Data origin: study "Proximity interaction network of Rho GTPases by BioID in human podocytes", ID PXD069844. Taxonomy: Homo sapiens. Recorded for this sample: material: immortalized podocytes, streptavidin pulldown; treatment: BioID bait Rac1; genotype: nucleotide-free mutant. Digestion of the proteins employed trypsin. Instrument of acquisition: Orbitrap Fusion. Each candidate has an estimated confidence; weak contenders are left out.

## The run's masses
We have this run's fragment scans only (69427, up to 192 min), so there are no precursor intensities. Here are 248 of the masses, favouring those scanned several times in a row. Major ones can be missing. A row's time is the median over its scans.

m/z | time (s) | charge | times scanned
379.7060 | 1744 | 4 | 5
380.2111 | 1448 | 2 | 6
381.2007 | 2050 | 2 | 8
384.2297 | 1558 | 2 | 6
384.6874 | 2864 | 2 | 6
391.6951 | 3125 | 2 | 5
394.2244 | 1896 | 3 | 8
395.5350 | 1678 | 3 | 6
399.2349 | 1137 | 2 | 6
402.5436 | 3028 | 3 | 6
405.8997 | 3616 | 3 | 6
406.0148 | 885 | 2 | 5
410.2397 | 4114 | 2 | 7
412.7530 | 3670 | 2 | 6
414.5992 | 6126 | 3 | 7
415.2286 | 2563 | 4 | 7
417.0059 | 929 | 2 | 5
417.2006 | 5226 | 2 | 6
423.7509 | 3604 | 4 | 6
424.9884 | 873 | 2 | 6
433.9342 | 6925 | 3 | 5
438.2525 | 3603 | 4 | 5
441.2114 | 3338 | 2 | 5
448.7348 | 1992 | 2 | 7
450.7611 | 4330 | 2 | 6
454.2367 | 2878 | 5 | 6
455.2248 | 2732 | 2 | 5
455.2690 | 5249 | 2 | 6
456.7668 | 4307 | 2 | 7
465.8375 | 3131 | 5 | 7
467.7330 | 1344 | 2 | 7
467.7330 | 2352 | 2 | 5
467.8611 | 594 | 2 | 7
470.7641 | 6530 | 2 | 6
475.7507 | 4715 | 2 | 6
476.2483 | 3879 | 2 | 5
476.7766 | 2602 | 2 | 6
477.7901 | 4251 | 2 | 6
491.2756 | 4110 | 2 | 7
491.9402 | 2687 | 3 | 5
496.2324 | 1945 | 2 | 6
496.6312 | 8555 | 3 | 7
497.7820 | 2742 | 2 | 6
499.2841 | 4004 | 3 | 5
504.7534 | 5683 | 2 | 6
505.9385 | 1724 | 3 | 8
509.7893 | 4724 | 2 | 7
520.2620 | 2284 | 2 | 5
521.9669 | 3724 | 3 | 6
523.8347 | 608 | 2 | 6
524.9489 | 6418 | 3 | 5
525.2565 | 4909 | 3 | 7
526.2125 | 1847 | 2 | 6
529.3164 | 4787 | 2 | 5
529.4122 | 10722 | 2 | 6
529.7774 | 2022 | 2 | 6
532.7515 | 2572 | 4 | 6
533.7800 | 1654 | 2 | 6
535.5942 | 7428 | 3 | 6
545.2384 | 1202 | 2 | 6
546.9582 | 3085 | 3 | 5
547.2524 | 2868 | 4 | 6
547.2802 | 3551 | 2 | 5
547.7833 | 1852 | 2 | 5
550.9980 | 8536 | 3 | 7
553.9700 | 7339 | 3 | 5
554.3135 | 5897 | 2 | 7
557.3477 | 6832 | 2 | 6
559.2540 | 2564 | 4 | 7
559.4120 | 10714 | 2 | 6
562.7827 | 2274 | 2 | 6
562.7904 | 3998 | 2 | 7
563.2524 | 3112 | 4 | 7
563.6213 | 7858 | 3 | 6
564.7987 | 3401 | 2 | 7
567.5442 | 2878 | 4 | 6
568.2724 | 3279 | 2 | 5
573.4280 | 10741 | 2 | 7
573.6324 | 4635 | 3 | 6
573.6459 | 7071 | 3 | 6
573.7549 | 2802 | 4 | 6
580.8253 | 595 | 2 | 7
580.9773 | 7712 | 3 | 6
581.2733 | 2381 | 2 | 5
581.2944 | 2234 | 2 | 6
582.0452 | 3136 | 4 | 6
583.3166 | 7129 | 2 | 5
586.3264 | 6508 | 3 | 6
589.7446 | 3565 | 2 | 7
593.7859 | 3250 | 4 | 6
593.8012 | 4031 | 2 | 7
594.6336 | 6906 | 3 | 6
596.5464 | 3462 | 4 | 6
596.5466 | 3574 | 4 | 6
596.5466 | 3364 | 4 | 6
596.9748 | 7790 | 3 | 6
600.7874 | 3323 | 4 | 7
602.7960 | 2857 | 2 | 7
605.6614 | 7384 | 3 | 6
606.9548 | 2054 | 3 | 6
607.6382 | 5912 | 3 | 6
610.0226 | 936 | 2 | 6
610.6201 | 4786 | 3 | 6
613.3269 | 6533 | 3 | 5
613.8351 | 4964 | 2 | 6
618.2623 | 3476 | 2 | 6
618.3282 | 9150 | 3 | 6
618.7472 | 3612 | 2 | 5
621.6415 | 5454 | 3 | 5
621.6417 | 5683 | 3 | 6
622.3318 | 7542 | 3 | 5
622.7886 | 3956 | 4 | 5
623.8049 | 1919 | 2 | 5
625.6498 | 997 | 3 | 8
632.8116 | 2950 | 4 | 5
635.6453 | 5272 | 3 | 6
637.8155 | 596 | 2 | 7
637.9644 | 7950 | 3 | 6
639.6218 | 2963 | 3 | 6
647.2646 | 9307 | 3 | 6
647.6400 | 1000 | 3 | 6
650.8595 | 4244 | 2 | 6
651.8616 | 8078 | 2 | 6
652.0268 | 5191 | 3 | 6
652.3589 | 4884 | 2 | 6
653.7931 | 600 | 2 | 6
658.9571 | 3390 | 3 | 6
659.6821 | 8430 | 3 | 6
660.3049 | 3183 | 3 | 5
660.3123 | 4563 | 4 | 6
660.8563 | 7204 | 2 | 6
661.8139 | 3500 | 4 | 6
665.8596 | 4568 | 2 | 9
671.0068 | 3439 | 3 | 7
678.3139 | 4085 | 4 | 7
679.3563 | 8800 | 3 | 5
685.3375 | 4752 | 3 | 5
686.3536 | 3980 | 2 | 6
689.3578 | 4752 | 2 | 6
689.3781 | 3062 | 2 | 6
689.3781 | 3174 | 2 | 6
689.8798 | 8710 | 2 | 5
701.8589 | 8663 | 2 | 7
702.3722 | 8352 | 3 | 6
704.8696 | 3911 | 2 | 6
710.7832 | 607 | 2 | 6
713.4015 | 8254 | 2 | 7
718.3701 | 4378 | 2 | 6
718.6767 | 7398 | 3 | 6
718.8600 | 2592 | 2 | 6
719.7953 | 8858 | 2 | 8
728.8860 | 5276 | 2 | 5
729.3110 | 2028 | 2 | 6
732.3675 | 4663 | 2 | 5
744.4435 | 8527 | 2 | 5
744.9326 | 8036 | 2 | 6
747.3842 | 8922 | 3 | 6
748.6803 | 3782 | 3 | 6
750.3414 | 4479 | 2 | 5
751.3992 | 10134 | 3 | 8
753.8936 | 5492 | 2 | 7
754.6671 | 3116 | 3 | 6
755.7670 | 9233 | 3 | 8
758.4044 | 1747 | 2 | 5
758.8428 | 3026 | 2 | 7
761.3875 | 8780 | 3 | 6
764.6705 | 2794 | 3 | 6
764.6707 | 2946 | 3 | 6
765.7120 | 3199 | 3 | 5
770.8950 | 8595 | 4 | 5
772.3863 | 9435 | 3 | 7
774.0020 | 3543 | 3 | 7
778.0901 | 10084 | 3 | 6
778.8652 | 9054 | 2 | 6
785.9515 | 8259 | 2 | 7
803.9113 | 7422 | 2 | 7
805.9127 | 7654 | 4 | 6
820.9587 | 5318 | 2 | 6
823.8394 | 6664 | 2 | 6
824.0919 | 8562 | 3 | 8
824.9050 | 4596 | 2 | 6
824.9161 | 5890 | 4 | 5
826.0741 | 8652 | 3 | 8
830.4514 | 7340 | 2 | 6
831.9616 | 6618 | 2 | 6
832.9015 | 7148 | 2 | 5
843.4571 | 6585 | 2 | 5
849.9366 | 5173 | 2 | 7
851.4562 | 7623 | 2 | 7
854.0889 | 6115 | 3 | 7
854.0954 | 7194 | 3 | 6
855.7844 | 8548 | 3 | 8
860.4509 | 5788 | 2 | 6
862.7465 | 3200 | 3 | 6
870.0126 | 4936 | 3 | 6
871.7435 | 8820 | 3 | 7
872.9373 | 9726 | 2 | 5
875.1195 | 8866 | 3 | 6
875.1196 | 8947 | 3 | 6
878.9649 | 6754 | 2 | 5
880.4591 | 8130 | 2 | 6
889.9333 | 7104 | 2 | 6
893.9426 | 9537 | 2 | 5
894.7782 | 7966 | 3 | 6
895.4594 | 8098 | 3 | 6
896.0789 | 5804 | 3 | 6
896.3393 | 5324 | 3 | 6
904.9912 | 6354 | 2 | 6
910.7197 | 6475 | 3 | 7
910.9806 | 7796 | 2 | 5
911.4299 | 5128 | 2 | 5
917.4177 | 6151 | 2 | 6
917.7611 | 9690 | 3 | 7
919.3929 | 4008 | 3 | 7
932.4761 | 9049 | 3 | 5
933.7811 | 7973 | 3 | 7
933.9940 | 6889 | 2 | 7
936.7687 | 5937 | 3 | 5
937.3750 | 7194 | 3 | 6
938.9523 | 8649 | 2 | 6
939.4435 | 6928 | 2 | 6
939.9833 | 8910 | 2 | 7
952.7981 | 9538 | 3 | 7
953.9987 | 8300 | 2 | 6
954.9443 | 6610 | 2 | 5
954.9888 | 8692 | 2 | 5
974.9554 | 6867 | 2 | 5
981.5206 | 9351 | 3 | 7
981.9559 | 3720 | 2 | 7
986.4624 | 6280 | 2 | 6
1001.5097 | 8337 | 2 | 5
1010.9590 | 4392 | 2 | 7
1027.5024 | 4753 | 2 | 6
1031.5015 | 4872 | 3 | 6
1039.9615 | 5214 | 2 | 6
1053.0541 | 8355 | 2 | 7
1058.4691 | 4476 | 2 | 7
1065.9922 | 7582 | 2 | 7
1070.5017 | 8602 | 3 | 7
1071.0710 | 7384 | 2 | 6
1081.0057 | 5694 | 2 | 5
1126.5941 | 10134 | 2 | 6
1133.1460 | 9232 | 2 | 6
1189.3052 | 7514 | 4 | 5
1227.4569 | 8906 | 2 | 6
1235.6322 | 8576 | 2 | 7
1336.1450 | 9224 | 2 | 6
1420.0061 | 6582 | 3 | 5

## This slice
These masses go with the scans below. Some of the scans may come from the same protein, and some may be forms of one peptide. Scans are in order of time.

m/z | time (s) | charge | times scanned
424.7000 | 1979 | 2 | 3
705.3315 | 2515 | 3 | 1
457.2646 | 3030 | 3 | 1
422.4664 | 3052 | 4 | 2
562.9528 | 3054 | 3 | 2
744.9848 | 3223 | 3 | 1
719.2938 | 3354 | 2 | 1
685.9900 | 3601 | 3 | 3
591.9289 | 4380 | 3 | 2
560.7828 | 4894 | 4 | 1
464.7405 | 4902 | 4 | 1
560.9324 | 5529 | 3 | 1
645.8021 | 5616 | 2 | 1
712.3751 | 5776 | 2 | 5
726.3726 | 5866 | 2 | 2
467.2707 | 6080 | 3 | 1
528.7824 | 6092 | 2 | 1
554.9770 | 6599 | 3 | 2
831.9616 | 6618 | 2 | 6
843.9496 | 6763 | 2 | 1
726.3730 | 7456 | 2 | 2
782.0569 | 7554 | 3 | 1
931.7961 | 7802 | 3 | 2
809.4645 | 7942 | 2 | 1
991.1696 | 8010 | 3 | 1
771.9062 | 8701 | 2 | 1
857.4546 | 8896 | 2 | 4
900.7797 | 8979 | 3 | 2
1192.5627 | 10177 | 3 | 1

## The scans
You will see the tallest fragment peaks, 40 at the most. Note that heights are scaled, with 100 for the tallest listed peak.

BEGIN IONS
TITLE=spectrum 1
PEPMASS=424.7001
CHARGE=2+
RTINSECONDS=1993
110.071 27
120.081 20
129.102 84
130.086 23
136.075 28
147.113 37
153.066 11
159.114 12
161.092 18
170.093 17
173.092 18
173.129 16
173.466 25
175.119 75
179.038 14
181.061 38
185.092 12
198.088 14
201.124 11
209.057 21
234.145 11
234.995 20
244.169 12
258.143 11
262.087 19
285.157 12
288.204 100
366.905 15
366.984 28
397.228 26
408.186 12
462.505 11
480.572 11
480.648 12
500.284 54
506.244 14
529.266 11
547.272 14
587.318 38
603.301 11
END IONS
Assignments: 175.12 = y1 +R, 288.20 = y2 +L, 500.28 = y4 +PD, 587.32 = y5 +S, 262.09 = b2 +NM[Oxidation], 285.16 = y5-H2O(2+), 198.09 = b2-CH4SO
Assignment: NM[Oxidation]SPDLR, probability 98%

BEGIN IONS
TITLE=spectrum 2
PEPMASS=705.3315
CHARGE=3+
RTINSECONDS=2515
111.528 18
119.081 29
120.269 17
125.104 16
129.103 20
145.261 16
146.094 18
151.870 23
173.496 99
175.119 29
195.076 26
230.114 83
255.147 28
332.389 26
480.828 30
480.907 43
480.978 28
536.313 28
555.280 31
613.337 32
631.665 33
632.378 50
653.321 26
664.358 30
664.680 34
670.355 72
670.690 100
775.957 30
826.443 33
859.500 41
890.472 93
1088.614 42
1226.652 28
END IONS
Assignments: -
Assignment: unknown

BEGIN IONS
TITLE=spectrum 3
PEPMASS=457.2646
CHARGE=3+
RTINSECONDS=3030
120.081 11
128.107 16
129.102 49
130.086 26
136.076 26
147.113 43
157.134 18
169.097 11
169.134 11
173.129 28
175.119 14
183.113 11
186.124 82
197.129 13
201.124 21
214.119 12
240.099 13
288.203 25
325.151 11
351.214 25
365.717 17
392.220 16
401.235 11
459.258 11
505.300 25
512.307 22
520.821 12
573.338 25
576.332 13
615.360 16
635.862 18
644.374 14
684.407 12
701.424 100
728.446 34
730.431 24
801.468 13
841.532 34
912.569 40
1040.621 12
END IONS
Assignments: 147.11 = y1 +K, 459.26 = y4 +PQS, 615.36 = y5 +R, 728.45 = y6 +L, 841.53 = y7 +L, 912.57 = y8 +A, 1040.62 = y9 +Q, 520.82 = y9(2+), 635.86 = y11(2+) +TE, 201.12 = b2 +VT, 129.10 = y1-H2O, 130.09 = y1-NH3, 512.31 = y9-NH3(2+), 576.33 = y10-H2O(2+), 183.11 = b2-H2O, 173.13 = a2
Assignment: VTEQALLRPQSK, probability 99%

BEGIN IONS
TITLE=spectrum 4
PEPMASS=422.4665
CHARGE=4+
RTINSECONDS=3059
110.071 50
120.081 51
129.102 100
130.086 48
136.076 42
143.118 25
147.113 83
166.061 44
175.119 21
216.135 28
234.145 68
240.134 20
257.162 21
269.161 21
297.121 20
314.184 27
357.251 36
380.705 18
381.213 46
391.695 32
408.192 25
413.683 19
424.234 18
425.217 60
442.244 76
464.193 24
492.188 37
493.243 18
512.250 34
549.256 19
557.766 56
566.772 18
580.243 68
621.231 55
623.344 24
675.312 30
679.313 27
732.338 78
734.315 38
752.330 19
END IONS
Assignments: 147.11 = y1 +K, 234.15 = y2 +S, 381.21 = y3 +F, 623.34 = y5 +EL, 380.71 = y6(2+) +H, 566.77 = y9(2+) +EEN, 257.16 = b2 +KQ, 442.24 = b4 +QG, 129.10 = y1-H2O, 130.09 = y1-NH3, 216.14 = y2-H2O, 493.24 = y8-H2O(2+), 557.77 = y9-H2O(2+), 240.13 = b2-NH3, 120.08 = b2-H2O(2+), 424.23 = b4-H2O, 425.22 = b4-NH3, 269.16 = b5-H2O(2+), 110.07 = immonium H
Assignment: KQQGLEENHELFSK, probability 99%

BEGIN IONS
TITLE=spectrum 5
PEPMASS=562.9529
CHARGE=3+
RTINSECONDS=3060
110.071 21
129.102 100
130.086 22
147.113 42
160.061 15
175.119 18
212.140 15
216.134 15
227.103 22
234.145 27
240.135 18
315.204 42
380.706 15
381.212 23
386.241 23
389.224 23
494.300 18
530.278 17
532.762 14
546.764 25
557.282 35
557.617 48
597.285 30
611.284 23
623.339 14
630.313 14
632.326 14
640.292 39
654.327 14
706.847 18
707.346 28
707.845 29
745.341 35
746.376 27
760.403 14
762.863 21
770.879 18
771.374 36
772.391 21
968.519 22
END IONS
Same neutral mass as scan 4, in a different charge state and at about the same time. Recurring here: that scan's y1, y2, y3, y5 and y6(2+).
Assignments: 147.11 = y1 +K, 234.15 = y2 +S, 381.21 = y3 +F, 494.30 = y4 +L, 623.34 = y5 +E, 760.40 = y6 +H, 380.71 = y6(2+), 532.76 = b9(2+), 597.29 = b10(2+) +E, 770.88 = b13(2+) +LFS, 129.10 = y1-H2O, 130.09 = y1-NH3, 216.13 = y2-H2O, 706.85 = y12-H2O(2+), 707.35 = y12-NH3(2+), 771.37 = y13-NH3(2+), 240.14 = b2-NH3, 557.28 = prec-NH3(3+), 110.07 = immonium H, 557.62 = prec-NH3(3+) M+1, 707.85 = y12-NH3(2+) M+1
Assignment: KQQGLEENHELFSK, probability 90%

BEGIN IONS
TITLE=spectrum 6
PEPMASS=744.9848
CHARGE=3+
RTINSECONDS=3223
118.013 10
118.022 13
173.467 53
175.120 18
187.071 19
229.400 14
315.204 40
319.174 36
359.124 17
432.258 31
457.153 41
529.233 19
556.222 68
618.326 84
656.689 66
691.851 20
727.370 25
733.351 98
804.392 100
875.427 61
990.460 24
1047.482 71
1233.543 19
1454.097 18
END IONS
Assignments: 175.12 = y1 +R, 319.17 = y3 +GS, 432.26 = y4 +I, 618.33 = y6 +GE, 733.35 = y7 +D, 804.39 = y8 +A, 875.43 = y9 +A, 990.46 = y10 +D, 1047.48 = y11 +G, 1233.54 = y13 +GE, 457.15 = b4, 556.22 = b5 +V, 187.07 = GE internal, 359.12 = GEGD internal
Assignment: SC[Carboxymethyl]HAVSQTQGEGDAADGEIGSR, probability 99%

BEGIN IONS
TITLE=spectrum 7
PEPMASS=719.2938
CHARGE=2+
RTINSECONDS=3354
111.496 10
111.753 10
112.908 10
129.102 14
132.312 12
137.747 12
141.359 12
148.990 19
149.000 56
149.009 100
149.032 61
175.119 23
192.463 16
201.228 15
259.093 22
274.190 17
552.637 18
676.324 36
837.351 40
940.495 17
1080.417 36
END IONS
Assignments: 175.12 = y1 +R, 676.32 = y6, 837.35 = y7 +C[Carboxymethyl], 1080.42 = y9 +NE, 259.09 = b2 +EE
Assignment: EEVNEC[Carboxymethyl]GESIDR, probability 90%

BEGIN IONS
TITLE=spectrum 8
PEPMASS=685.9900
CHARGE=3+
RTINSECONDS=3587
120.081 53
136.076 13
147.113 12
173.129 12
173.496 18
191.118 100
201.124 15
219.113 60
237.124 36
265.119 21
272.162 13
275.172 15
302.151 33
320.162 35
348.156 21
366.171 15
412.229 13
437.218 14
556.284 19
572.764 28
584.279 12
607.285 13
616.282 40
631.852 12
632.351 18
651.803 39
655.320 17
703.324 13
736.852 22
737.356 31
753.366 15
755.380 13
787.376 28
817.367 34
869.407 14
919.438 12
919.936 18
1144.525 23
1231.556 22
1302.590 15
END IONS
Assignments: 147.11 = y1 +K, 275.17 = y2 +Q, 412.23 = y3 +H, 556.28 = y5 +GS, 703.32 = y6 +M[Oxidation], 817.37 = y7 +N, 1144.53 = y12, 572.76 = y12(2+), 1231.56 = y13 +S, 616.28 = y13(2+), 1302.59 = y14 +A, 651.80 = y14(2+), 736.85 = y16(2+) +VA, 787.38 = y17(2+) +T, 919.44 = y19(2+) +TY, 219.11 = b2 +AF, 320.16 = b3 +T, 584.28 = b5 +YT, 753.37 = y7-CH4SO, 755.38 = y17-CH4SO(2+), 302.15 = b3-H2O, 191.12 = a2, 173.13 = TV-CO internal, 201.12 = TV internal, 237.12 = TY-CO internal, 265.12 = TY internal, 272.16 = TVA internal, 348.16 = TYT-H2O internal, 366.17 = TYT internal, 120.08 = immonium F, 136.08 = immonium Y, 737.36 = y16(2+) M+1, 919.94 = y19(2+) M+1
Assignment: AFTYTVAASGGGGVNM[Oxidation]GSHQK, probability 99%

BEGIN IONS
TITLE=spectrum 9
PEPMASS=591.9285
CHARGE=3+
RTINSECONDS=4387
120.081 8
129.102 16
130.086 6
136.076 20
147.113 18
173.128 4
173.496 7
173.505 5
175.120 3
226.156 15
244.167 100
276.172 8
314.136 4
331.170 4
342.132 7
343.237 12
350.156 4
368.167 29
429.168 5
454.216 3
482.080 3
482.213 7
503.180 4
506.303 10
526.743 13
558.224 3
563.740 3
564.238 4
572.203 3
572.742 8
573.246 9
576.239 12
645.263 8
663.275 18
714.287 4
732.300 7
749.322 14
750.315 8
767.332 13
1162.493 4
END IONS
Assignments: 147.11 = y1 +K, 226.16 = b2 +KP, 750.32 = b13(2+), 129.10 = y1-H2O, 130.09 = y1-NH3, 572.74 = b10-H2O(2+), 573.25 = b10-H2O(2+) M+1
Assignment: KPTQDSC[Carboxymethyl]ENTEAHQK, probability 50%; or other, probability 50%

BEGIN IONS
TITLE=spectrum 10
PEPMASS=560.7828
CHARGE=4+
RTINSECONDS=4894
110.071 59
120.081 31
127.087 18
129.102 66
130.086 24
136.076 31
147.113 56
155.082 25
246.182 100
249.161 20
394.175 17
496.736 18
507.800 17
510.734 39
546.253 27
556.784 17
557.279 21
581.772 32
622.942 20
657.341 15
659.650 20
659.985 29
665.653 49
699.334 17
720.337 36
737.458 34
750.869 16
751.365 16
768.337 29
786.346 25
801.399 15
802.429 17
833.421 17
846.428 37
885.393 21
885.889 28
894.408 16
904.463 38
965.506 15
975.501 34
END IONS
Assignments: 147.11 = y1 +K, 246.18 = y2 +V, 965.51 = y8, 394.18 = b3 +[Formyl]-IDH, 786.35 = b7, 510.73 = b9(2+) +PH, 546.25 = b10(2+) +A, 581.77 = b11(2+) +A, 665.65 = b18(3+), 129.10 = y1-H2O, 130.09 = y1-NH3, 768.34 = b7-H2O, 110.07 = immonium H, 120.08 = immonium F, 136.08 = immonium Y
Assignment: [Formyl]-IDHTGFSPHAAIYSTRPDVK, probability 35%; or other, probability 65%

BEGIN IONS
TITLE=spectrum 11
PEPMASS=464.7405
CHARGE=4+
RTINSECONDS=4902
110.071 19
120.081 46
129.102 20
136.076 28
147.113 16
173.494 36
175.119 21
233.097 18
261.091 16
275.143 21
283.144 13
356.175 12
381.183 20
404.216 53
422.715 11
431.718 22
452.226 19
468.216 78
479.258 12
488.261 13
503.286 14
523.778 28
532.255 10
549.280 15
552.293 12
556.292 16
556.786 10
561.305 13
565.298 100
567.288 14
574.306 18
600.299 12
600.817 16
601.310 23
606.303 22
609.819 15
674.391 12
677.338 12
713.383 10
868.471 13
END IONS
Assignments: 147.11 = y1 +K, 381.18 = y3 +SM[Oxidation], 468.22 = y4 +S, 567.29 = y5 +V, 261.09 = b2 +C[Carboxymethyl]V, 431.72 = b7(2+), 488.26 = b8(2+) +L, 523.78 = b9(2+) +A, 574.31 = b10(2+) +T, 609.82 = b11(2+) +A, 129.10 = y1-H2O, 404.22 = y4-CH4SO, 503.29 = y5-CH4SO, 549.28 = y5-H2O, 275.14 = y5-H2O(2+), 606.30 = b5-H2O, 422.72 = b7-H2O(2+), 479.26 = b8-H2O(2+), 565.30 = b10-H2O(2+), 600.82 = b11-H2O(2+), 233.10 = a2, 110.07 = immonium H
Assignment: C[Carboxymethyl]VIHIHTLATAAVSSM[Oxidation]K, probability 99%

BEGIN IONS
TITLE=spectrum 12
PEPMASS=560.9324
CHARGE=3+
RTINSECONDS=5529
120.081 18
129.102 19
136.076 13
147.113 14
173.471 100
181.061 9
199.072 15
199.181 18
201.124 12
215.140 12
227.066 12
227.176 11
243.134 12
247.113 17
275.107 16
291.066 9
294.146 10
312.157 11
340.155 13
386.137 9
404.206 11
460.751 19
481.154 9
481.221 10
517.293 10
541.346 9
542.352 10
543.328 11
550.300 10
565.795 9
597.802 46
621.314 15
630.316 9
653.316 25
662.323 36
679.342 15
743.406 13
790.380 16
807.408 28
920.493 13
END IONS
Assignments: 147.11 = y1 +K, 550.30 = y4 +QM[Oxidation]K, 679.34 = y5 +E, 807.41 = y6 +Q, 404.21 = y6(2+), 920.49 = y7 +I, 460.75 = y7(2+), 517.29 = y8(2+) +L, 597.80 = y9(2+) +C[Carboxymethyl], 662.32 = y10(2+) +E, 129.10 = y1-H2O, 743.41 = y6-CH4SO, 790.38 = y6-NH3, 653.32 = y10-H2O(2+), 227.07 = b2-H2O, 340.16 = b3-H2O
Assignment: EDLEC[Carboxymethyl]LIQEQM[Oxidation]KK, probability 99%

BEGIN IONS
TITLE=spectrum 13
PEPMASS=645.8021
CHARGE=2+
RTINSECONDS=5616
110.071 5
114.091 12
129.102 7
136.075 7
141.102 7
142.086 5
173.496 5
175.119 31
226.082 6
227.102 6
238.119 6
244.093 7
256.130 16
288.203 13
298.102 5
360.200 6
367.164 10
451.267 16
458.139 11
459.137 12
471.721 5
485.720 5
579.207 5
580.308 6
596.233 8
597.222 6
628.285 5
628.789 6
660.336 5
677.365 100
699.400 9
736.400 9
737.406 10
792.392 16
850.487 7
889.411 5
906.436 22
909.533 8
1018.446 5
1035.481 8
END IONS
Assignments: 175.12 = y1 +R, 288.20 = y2 +I, 451.27 = y3 +Y, 580.31 = y4 +E, 677.37 = y5 +P, 792.39 = y6 +D, 906.44 = y7 +N, 1035.48 = y8 +E, 142.09 = b1 +[Formyl]-I, 256.13 = b2 +N, 660.34 = y5-NH3, 889.41 = y7-NH3, 1018.45 = y8-NH3, 238.12 = b2-H2O, 367.16 = b3-H2O, 596.23 = b5-H2O, 597.22 = b5-NH3, 114.09 = a1, 226.08 = NE-H2O internal, 227.10 = PE internal, 244.09 = NE internal, 136.08 = immonium Y
Assignment: [Formyl]-INENDPEYIR, probability 80%; or other, probability 20%

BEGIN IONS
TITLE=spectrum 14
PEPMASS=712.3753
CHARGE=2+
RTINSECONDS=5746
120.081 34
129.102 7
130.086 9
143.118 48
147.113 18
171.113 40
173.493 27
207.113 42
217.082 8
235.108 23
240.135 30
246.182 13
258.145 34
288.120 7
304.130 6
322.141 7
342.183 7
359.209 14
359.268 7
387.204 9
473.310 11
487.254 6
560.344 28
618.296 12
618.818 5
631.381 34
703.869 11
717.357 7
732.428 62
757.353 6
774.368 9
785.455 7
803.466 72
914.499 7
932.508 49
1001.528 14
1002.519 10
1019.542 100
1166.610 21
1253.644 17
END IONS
Assignments: 147.11 = y1 +K, 246.18 = y2 +V, 359.27 = y3 +L, 473.31 = y4 +N, 560.34 = y5 +S, 631.38 = y6 +A, 732.43 = y7 +T, 803.47 = y8 +A, 932.51 = y9 +E, 1019.54 = y10 +S, 1166.61 = y11 +F, 1253.64 = y12 +S, 171.11 = b2 +GL, 258.15 = b3 +S, 129.10 = y1-H2O, 130.09 = y1-NH3, 785.46 = y8-H2O, 914.50 = y9-H2O, 1001.53 = y10-H2O, 1002.52 = y10-NH3, 240.14 = b3-H2O, 387.20 = b4-H2O, 143.12 = a2, 703.87 = prec-NH3(2+), 207.11 = SF-CO internal, 217.08 = SE internal, 235.11 = SF internal, 288.12 = SEA internal, 304.13 = SFS-H2O internal, 322.14 = SFS internal, 120.08 = immonium F
Assignment: GLSFSEATASNLVK, probability 99%

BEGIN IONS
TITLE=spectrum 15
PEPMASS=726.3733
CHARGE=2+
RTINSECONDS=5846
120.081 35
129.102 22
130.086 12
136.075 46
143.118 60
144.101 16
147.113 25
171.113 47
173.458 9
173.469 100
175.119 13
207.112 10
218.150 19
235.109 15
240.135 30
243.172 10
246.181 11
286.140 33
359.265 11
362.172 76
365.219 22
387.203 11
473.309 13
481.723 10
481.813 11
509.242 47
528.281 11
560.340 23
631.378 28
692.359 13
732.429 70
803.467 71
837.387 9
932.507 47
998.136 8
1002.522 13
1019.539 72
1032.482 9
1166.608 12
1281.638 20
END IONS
Compared with scan 14, this peptide measures about 28.00 Da heavier. Recurring here: scan 14's y4, y5, y6, y7, y8, y9, y10 and y11. Shifted by that mass: scan 14's b3 to 286.14, y12 to 1281.64.
Assignments: 147.11 = y1 +K, 246.18 = y2 +V, 359.27 = y3 +L, 473.31 = y4 +N, 560.34 = y5 +S, 631.38 = y6 +A, 732.43 = y7 +T, 803.47 = y8 +A, 932.51 = y9 +E, 1019.54 = y10 +S, 1166.61 = y11 +F, 1281.64 = y12 +S[Formyl], 171.11 = b2 +GL, 286.14 = b3 +S[Formyl], 129.10 = y1-H2O, 130.09 = y1-NH3, 143.12 = a2, 207.11 = FS-CO internal, 235.11 = FS internal, 120.08 = immonium F
Assignment: GLS[Formyl]FSEATASNLVK, probability 90%

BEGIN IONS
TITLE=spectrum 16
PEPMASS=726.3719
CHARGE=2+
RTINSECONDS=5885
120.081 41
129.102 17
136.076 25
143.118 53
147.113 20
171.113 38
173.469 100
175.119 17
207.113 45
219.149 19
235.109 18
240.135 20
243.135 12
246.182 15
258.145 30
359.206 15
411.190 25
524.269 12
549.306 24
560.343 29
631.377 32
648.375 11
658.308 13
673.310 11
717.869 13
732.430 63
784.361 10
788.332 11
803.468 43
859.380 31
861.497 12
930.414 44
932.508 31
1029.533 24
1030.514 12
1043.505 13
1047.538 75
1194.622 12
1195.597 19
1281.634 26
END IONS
The same precursor as scan 15. A modification may sit on another residue here, which would move the fragments between the two sites. The peaks in common include scan 15's y1, y2, y5, y6, y7, y8, y9 and y12.
Assignments: 147.11 = y1 +K, 246.18 = y2 +V, 560.34 = y5 +SNL, 631.38 = y6 +A, 732.43 = y7 +T, 803.47 = y8 +A, 932.51 = y9 +E, 1047.54 = y10 +S[Formyl], 524.27 = y10(2+), 1194.62 = y11 +F, 1281.63 = y12 +S, 171.11 = b2 +GL, 258.15 = b3 +S, 129.10 = y1-H2O, 1029.53 = y10-H2O, 1030.51 = y10-NH3, 240.14 = b3-H2O, 143.12 = a2, 717.87 = prec-NH3(2+), 207.11 = SF-CO internal, 235.11 = SF internal, 120.08 = immonium F
Assignment: GLSFS[Formyl]EATASNLVK, probability 90%

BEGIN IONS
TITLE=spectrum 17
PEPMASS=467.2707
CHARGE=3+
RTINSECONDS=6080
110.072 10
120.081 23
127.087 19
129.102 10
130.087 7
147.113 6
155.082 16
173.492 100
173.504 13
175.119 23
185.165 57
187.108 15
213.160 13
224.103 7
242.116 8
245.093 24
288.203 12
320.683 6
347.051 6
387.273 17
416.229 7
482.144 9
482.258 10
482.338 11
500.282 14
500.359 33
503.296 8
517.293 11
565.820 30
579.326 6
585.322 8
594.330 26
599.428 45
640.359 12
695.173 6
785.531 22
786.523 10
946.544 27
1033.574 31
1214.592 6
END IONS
Assignments: 175.12 = y1 +R, 288.20 = y2 +L, 387.27 = y3 +V, 500.36 = y4 +L, 599.43 = y5 +V, 785.53 = y6 +K[Carboxymethyl], 946.54 = y7 +C[Carboxymethyl], 1033.57 = y8 +S, 517.29 = y8(2+), 565.82 = y9(2+) +P, 594.33 = y10(2+) +G, 213.16 = b2 +VL, 585.32 = y10-H2O(2+), 185.17 = a2, 127.09 = GP-CO internal, 155.08 = GP internal, 224.10 = GPS-H2O internal, 242.12 = GPS internal
Assignment: VLGPSC[Carboxymethyl]K[Carboxymethyl]VLVLR, probability 75%; or other, probability 25%

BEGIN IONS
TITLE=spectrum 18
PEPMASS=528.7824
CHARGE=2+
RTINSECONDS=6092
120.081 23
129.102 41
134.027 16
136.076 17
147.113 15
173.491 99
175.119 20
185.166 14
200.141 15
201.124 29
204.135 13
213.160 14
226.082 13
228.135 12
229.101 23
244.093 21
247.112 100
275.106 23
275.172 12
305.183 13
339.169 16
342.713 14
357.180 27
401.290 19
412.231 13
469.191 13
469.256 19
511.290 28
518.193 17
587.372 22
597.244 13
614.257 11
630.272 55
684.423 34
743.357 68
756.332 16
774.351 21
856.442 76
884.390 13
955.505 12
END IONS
Assignments: -
Assignment: unassigned

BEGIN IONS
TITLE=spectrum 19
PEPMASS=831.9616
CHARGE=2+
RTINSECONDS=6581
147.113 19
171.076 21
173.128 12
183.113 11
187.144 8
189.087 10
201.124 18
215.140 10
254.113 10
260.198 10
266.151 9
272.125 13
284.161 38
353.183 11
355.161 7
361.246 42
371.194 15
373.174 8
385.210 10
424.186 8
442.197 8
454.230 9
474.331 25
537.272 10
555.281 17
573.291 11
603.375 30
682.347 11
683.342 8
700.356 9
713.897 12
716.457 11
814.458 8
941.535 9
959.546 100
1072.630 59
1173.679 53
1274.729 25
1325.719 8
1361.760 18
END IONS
Assignments: 147.11 = y1 +K, 260.20 = y2 +I, 361.25 = y3 +T, 474.33 = y4 +I, 603.38 = y5 +E, 716.46 = y6 +I, 959.55 = y8 +EN, 1072.63 = y9 +I, 1173.68 = y10 +T, 1274.73 = y11 +T, 1361.76 = y12 +S, 201.12 = b2 +LS, 941.54 = y8-H2O, 183.11 = b2-H2O, 284.16 = b3-H2O, 371.19 = b4-H2O, 573.29 = b6-H2O, 173.13 = a2, 171.08 = ST-H2O internal, 187.14 = TI-CO internal, 189.09 = ST internal, 215.14 = TI internal
Assignment: LSTSTTIENIEITIK, probability 99%

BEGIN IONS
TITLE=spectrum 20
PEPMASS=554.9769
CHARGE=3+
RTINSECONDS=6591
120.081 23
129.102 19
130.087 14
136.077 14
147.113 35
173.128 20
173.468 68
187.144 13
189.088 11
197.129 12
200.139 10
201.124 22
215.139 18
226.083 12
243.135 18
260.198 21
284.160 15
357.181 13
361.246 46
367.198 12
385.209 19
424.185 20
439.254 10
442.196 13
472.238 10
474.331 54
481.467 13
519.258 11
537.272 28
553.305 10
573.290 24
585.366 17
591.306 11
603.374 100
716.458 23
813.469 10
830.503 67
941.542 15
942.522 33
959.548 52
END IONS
The same neutral mass as scan 19, at another charge and at about the same time. The peaks in common include scan 19's b2, y1, y2, y3, y4, y5, y6 and y8.
Assignments: 147.11 = y1 +K, 260.20 = y2 +I, 361.25 = y3 +T, 474.33 = y4 +I, 603.37 = y5 +E, 716.46 = y6 +I, 830.50 = y7 +N, 959.55 = y8 +E, 201.12 = b2 +LS, 591.31 = b6, 129.10 = y1-H2O, 130.09 = y1-NH3, 585.37 = y5-H2O, 813.47 = y7-NH3, 941.54 = y8-H2O, 942.52 = y8-NH3, 284.16 = b3-H2O, 472.24 = b5-H2O, 573.29 = b6-H2O, 173.13 = a2, 187.14 = TI-CO internal, 189.09 = ST internal, 197.13 = TI-H2O internal, 215.14 = TI internal, 243.14 = IE internal, 357.18 = IEN internal
Assignment: LSTSTTIENIEITIK, probability 99%

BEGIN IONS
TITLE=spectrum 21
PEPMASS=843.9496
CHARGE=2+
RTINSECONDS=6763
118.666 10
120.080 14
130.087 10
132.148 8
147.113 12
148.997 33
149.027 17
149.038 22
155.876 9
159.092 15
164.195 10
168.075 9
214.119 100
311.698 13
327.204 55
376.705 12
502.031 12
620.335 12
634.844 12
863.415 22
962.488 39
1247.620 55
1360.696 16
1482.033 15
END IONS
Assignments: 147.11 = y1 +K, 620.34 = y6, 863.42 = y8 +DQ, 962.49 = y9 +V, 1247.62 = y12 +GEV, 1360.70 = y13 +I, 214.12 = b2 +VN, 327.20 = b3 +I, 130.09 = y1-NH3
Assignment: VNIIGEVVDQGSTN[Deamidated]LK, probability 75%; or other, probability 25%

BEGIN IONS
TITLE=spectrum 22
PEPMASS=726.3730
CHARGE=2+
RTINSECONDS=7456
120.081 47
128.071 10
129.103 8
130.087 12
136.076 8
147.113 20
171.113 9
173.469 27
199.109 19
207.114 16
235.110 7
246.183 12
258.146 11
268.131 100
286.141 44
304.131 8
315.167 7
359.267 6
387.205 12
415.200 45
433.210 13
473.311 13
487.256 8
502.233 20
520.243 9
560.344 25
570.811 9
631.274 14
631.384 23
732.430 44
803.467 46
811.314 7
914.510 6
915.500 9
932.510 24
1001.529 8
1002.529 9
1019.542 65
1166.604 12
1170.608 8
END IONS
The same precursor as scan 15, but 27 min later. A modification may sit on another residue here, which would move the fragments between the two sites. Recurring here: scan 15's y4, y5, y6, y7, y8, y9, y10 and y11.
Assignments: 147.11 = y1 +K, 246.18 = y2 +V, 359.27 = y3 +L, 473.31 = y4 +N, 560.34 = y5 +S, 631.38 = y6 +A, 732.43 = y7 +T, 803.47 = y8 +A, 932.51 = y9 +E, 1019.54 = y10 +S, 1166.60 = y11 +F, 199.11 = b2 +[Formyl]-GL, 286.14 = b3 +S, 433.21 = b4 +F, 520.24 = b5 +S, 129.10 = y1-H2O, 130.09 = y1-NH3, 1001.53 = y10-H2O, 268.13 = b3-H2O, 415.20 = b4-H2O, 502.23 = b5-H2O, 631.27 = b6-H2O, 171.11 = a2, 258.15 = a3, 207.11 = SF-CO internal, 235.11 = SF internal, 315.17 = SNL internal, 120.08 = immonium F, 1002.53 = y10-H2O M+1
Assignment: [Formyl]-GLSFSEATASNLVK, probability 90%

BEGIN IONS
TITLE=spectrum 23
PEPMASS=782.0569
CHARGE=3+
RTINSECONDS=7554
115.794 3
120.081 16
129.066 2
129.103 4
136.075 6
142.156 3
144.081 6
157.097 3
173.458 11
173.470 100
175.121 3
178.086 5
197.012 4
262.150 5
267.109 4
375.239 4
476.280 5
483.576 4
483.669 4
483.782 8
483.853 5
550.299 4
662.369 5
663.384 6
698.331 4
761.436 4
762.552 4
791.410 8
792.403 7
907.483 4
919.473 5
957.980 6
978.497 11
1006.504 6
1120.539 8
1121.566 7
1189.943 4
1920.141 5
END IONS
Assignments: 175.12 = y1 +R, 262.15 = y2 +S, 375.24 = y3 +L, 476.28 = y4 +T, 662.37 = y5 +W, 791.41 = y6 +E, 919.47 = y7 +Q, 1006.50 = y8 +S, 1120.54 = y9 +N, 267.11 = b2 +EH, 550.30 = b5 +VIA, 663.38 = b6 +I, 978.50 = b9 +EDA, 120.08 = immonium F
Assignment: EHVIAIEDAFVNSQEWTLSR, probability 99%

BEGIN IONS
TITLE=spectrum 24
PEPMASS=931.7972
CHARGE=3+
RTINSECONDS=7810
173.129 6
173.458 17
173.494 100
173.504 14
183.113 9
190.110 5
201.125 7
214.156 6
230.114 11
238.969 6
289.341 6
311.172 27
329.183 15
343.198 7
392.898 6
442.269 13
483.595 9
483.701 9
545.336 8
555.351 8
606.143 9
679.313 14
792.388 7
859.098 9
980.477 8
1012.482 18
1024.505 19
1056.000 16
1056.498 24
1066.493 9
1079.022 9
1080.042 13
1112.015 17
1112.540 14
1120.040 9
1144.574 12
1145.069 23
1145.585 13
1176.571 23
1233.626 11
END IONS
Assignments: 679.31 = y5, 792.39 = y6 +I, 1066.49 = y8 +C[Carboxymethyl]L, 1012.48 = y16(2+), 1056.00 = y17(2+) +S, 1120.04 = y18(2+) +Q, 1176.57 = y19(2+) +L, 201.13 = b2 +VT, 329.18 = b3 +Q, 442.27 = b4 +I, 555.35 = b5 +L, 980.48 = y16-CH4SO(2+), 1144.57 = y19-CH4SO(2+), 183.11 = b2-H2O, 311.17 = b3-H2O, 173.13 = a2, 343.20 = TQI internal, 1056.50 = y17(2+) M+1, 1145.07 = y19-CH4SO(2+) M+1
Assignment: VTQILQSPAFREDLEC[Carboxymethyl]LIQEQM[Oxidation]K, probability 90%

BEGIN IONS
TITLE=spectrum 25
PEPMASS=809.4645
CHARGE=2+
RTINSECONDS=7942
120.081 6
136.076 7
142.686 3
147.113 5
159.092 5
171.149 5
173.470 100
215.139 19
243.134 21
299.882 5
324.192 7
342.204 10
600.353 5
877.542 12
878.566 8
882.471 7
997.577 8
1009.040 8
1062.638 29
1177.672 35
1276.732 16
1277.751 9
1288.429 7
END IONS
Assignments: 877.54 = y7, 1062.64 = y9 +GQ, 1177.67 = y10 +D, 1276.73 = y11 +V, 243.13 = b2 +EI, 342.20 = b3 +V, 324.19 = b3-H2O, 215.14 = a2, 136.08 = immonium Y
Assignment: EIVVDGQSYLLLIR, probability 90%

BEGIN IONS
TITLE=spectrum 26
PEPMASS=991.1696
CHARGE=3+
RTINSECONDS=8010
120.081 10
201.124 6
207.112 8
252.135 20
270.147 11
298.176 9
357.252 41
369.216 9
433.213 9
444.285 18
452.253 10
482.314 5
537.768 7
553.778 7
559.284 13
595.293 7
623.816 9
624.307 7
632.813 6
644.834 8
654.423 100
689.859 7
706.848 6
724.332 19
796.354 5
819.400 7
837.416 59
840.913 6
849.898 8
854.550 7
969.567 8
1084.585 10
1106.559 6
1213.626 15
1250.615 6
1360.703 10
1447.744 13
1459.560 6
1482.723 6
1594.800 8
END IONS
Assignments: 357.25 = y3 +PLK, 444.29 = y4 +S, 654.42 = y6 +PL, 854.55 = y8 +TV, 969.57 = y9 +D, 1084.59 = y10 +D, 1213.63 = y11 +E, 1360.70 = y12 +F, 1447.74 = y13 +S, 1594.80 = y14 +F, 595.29 = b5, 724.33 = b6 +E, 837.42 = b7 +I, 1106.56 = b10 +PAT, 553.78 = b10(2+), 819.40 = b7-H2O, 644.83 = b12-H2O(2+), 201.12 = TV internal, 252.14 = PAT-H2O internal, 270.15 = PAT internal, 298.18 = TVP internal, 369.22 = PATV internal, 120.08 = immonium F
Assignment: [Formyl]-HKSDVEIPATVTAFSFEDDTVPLSPLK, probability 80%; or HKS[Formyl]DVEIPATVTAFSFEDDTVPLSPLK, probability 5%; or other, probability 15%

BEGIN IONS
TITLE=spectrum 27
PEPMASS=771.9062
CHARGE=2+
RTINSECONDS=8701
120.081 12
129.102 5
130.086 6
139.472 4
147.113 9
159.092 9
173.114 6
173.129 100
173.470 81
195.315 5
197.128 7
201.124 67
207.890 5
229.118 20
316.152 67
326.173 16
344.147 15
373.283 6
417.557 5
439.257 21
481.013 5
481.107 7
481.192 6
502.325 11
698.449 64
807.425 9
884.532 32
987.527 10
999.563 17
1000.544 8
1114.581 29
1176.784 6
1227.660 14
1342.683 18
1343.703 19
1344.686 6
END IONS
Assignments: 147.11 = y1 +K, 373.28 = y3 +LI, 502.33 = y4 +E, 698.45 = y6 +PV, 884.53 = y7 +W, 999.56 = y8 +D, 1114.58 = y9 +D, 1227.66 = y10 +L, 1342.68 = y11 +D, 201.12 = b2 +SL, 316.15 = b3 +D, 129.10 = y1-H2O, 130.09 = y1-NH3, 173.13 = a2, 197.13 = PV internal, 229.12 = LD internal, 326.17 = PVE internal, 344.15 = DLD internal, 439.26 = PVEL internal, 159.09 = immonium W
Assignment: SLDLDDWPVELIK, probability 99%

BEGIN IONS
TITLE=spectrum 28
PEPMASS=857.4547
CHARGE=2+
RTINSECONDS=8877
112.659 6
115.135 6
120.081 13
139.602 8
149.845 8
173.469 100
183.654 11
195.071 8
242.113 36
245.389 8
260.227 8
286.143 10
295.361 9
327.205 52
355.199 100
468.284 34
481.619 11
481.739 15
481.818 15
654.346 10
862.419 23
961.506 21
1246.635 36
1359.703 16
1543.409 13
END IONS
Assignments: 862.42 = y8, 961.51 = y9 +V, 1246.64 = y12 +GEV, 1359.70 = y13 +I, 242.11 = b2 +[Formyl]-VN, 355.20 = b3 +I, 468.28 = b4 +I, 654.35 = b6 +GE, 327.21 = a3, 286.14 = GEV internal
Assignment: [Formyl]-VNIIGEVVDQGSTNLK, probability 40%; or other, probability 60%

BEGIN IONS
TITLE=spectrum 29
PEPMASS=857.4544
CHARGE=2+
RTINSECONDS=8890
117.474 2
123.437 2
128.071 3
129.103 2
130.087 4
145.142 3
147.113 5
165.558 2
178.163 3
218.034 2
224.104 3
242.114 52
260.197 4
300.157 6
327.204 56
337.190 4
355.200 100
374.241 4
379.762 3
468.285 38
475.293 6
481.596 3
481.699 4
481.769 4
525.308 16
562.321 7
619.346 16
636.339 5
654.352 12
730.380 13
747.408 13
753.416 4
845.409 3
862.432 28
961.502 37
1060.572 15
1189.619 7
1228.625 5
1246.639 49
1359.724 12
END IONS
Assignments: 147.11 = y1 +K, 260.20 = y2 +L, 374.24 = y3 +N, 475.29 = y4 +T, 562.32 = y5 +S, 619.35 = y6 +G, 747.41 = y7 +Q, 862.43 = y8 +D, 961.50 = y9 +V, 1060.57 = y10 +V, 1189.62 = y11 +E, 1246.64 = y12 +G, 1359.72 = y13 +I, 128.07 = b1 +[Formyl]-V, 242.11 = b2 +N, 355.20 = b3 +I, 468.29 = b4 +I, 525.31 = b5 +G, 654.35 = b6 +E, 753.42 = b7 +V, 129.10 = y1-H2O, 130.09 = y1-NH3, 730.38 = y7-NH3, 845.41 = y8-NH3, 1228.63 = y12-H2O, 224.10 = b2-H2O, 337.19 = b3-H2O, 636.34 = b6-H2O, 327.20 = a3, 300.16 = IGE internal
Assignment: [Formyl]-VNIIGEVVDQGSTNLK, probability 90%

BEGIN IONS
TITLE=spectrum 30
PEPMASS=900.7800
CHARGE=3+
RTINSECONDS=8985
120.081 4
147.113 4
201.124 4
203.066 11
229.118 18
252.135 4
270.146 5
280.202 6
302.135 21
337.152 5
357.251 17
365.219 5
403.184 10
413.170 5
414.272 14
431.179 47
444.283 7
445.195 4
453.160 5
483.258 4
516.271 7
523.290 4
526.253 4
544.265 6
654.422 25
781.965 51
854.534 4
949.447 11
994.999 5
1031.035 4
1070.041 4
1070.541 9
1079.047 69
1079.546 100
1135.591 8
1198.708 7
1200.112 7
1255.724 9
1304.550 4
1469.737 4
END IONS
Assignments: 147.11 = y1 +K, 357.25 = y3 +PL, 444.28 = y4 +S, 654.42 = y6 +PL, 854.53 = y8 +TV, 1469.74 = y13, 995.00 = y18(2+), 1079.05 = y20(2+) +PA, 1135.59 = y21(2+) +I, 1200.11 = y22(2+) +E, 203.07 = b2 +SD, 302.14 = b3 +V, 431.18 = b4 +E, 544.27 = b5 +I, 1070.04 = y20-H2O(2+), 1070.54 = y20-NH3(2+), 413.17 = b4-H2O, 526.25 = b5-H2O, 403.18 = a4, 516.27 = a5, 201.12 = TV internal, 229.12 = VE internal, 252.14 = PAT-H2O internal, 270.15 = PAT internal, 120.08 = immonium F, 1079.55 = y20(2+) M+1
Assignment: SDVEIPATVTAFSFEDDTVPLSPLK with a sodium ion in place of a proton (+21.982 Da); the site is not settled, probability 40%; or other, probability 60%

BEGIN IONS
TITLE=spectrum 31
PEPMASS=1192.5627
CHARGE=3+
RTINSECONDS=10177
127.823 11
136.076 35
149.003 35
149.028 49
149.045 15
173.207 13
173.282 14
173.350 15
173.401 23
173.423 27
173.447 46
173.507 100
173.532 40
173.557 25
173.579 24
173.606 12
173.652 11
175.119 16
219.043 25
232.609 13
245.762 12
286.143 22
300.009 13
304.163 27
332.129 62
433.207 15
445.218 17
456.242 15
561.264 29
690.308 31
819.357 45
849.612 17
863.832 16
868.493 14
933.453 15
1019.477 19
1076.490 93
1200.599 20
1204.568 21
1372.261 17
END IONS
Assignments: 175.12 = y1 +R, 304.16 = y2 +E, 433.21 = y3 +E, 561.26 = y4 +Q, 690.31 = y5 +E, 819.36 = y6 +E, 1019.48 = y8 +SL, 1076.49 = y9 +G, 1204.57 = y10 +Q, 219.04 = b2 +C[Carboxymethyl]G, 332.13 = b3 +I, 445.22 = b4 +L, 286.14 = LGD internal, 136.08 = immonium Y
Assignment: C[Carboxymethyl]GILPISQESLLLGDVAYYDYQGSLEEQEER, probability 90%

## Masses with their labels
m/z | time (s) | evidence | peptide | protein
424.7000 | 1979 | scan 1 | NM[Oxidation]SPDLR | ADD3
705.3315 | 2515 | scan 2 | unknown | -
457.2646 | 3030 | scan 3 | VTEQALLRPQSK | PLEKHA1
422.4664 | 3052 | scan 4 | KQQGLEENHELFSK | a variant or close relative of ADD3
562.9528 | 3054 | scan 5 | KQQGLEENHELFSK | a variant or close relative of ADD3
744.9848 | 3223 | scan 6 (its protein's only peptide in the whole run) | SC[Carboxymethyl]HAVSQTQGEGDAADGEIGSR | PLCB4 (rests on one peptide)
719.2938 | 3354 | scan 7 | EEVNEC[Carboxymethyl]GESIDR | PLEKHA1
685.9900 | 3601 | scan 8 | AFTYTVAASGGGGVNM[Oxidation]GSHQK | ADD3
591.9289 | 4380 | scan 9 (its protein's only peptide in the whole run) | KPTQDSC[Carboxymethyl]ENTEAHQK (uncertain) | CASP8AP2, if the peptide is right (rests on one peptide)
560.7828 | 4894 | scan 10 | [Formyl]-IDHTGFSPHAAIYSTRPDVK (only a guess) | ADD3, if the peptide is right
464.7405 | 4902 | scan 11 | C[Carboxymethyl]VIHIHTLATAAVSSM[Oxidation]K | ADD3
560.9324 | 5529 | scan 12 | EDLEC[Carboxymethyl]LIQEQM[Oxidation]KK | ADD3
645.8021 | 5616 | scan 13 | [Formyl]-INENDPEYIR (uncertain) | ADD3, if the peptide is right
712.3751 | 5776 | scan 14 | GLSFSEATASNLVK | ADD3
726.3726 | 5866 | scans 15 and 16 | GLSFS[Formyl]EATASNLVK | ADD3
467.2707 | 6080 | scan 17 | VLGPSC[Carboxymethyl]K[Carboxymethyl]VLVLR (uncertain) | ADD3, if the peptide is right
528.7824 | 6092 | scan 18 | unknown | -
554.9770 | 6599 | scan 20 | LSTSTTIENIEITIK | ADD3
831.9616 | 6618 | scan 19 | LSTSTTIENIEITIK | ADD3
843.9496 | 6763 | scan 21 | VNIIGEVVDQGSTN[Deamidated]LK (uncertain) | ADD3, if the peptide is right
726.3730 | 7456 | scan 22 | [Formyl]-GLSFSEATASNLVK | ADD3
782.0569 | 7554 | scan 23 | EHVIAIEDAFVNSQEWTLSR | AGAP1
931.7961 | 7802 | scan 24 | VTQILQSPAFREDLEC[Carboxymethyl]LIQEQM[Oxidation]K | ADD3
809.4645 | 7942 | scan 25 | EIVVDGQSYLLLIR | AGAP1 (or a close relative)
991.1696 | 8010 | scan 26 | [Formyl]-HKSDVEIPATVTAFSFEDDTVPLSPLK (site uncertain) | ADD3
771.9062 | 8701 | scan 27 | SLDLDDWPVELIK | AGAP1
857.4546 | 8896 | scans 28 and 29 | [Formyl]-VNIIGEVVDQGSTNLK | ADD3
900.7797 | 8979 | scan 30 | SDVEIPATVTAFSFEDDTVPLSPLK with a sodium ion in place of a proton (+21.982 Da) (unlocalised) (only a guess) | ADD3, if the peptide is right
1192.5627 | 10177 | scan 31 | C[Carboxymethyl]GILPISQESLLLGDVAYYDYQGSLEEQEER | ADD3

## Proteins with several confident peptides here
- Scans 1, 4, 5, 8, 11, 12, 14, 15, 16, 19, 20, 22, 24, 26, 29 and 31: 11 peptides of Gamma-adducin (ADD3, Q9UEY8) or of its close relatives. Scans 10, 13, 17, 21, 28 and 30 may belong here too.
- Scans 3 and 7: 2 peptides of Pleckstrin homology domain-containing family A member 1 (PLEKHA1, Q9HB21). These scans cover residues 158-169 and 370-381 of its 404 residues.
- Scans 23, 25 and 27: 3 peptides of Arf-GAP with GTPase, ANK repeat and PH domain-containing protein 1 (AGAP1, Q9UPQ3). These scans cover residues 48-67, 110-123 and 663-675 of its 857 residues. 1 of the peptides could also come from a close relative.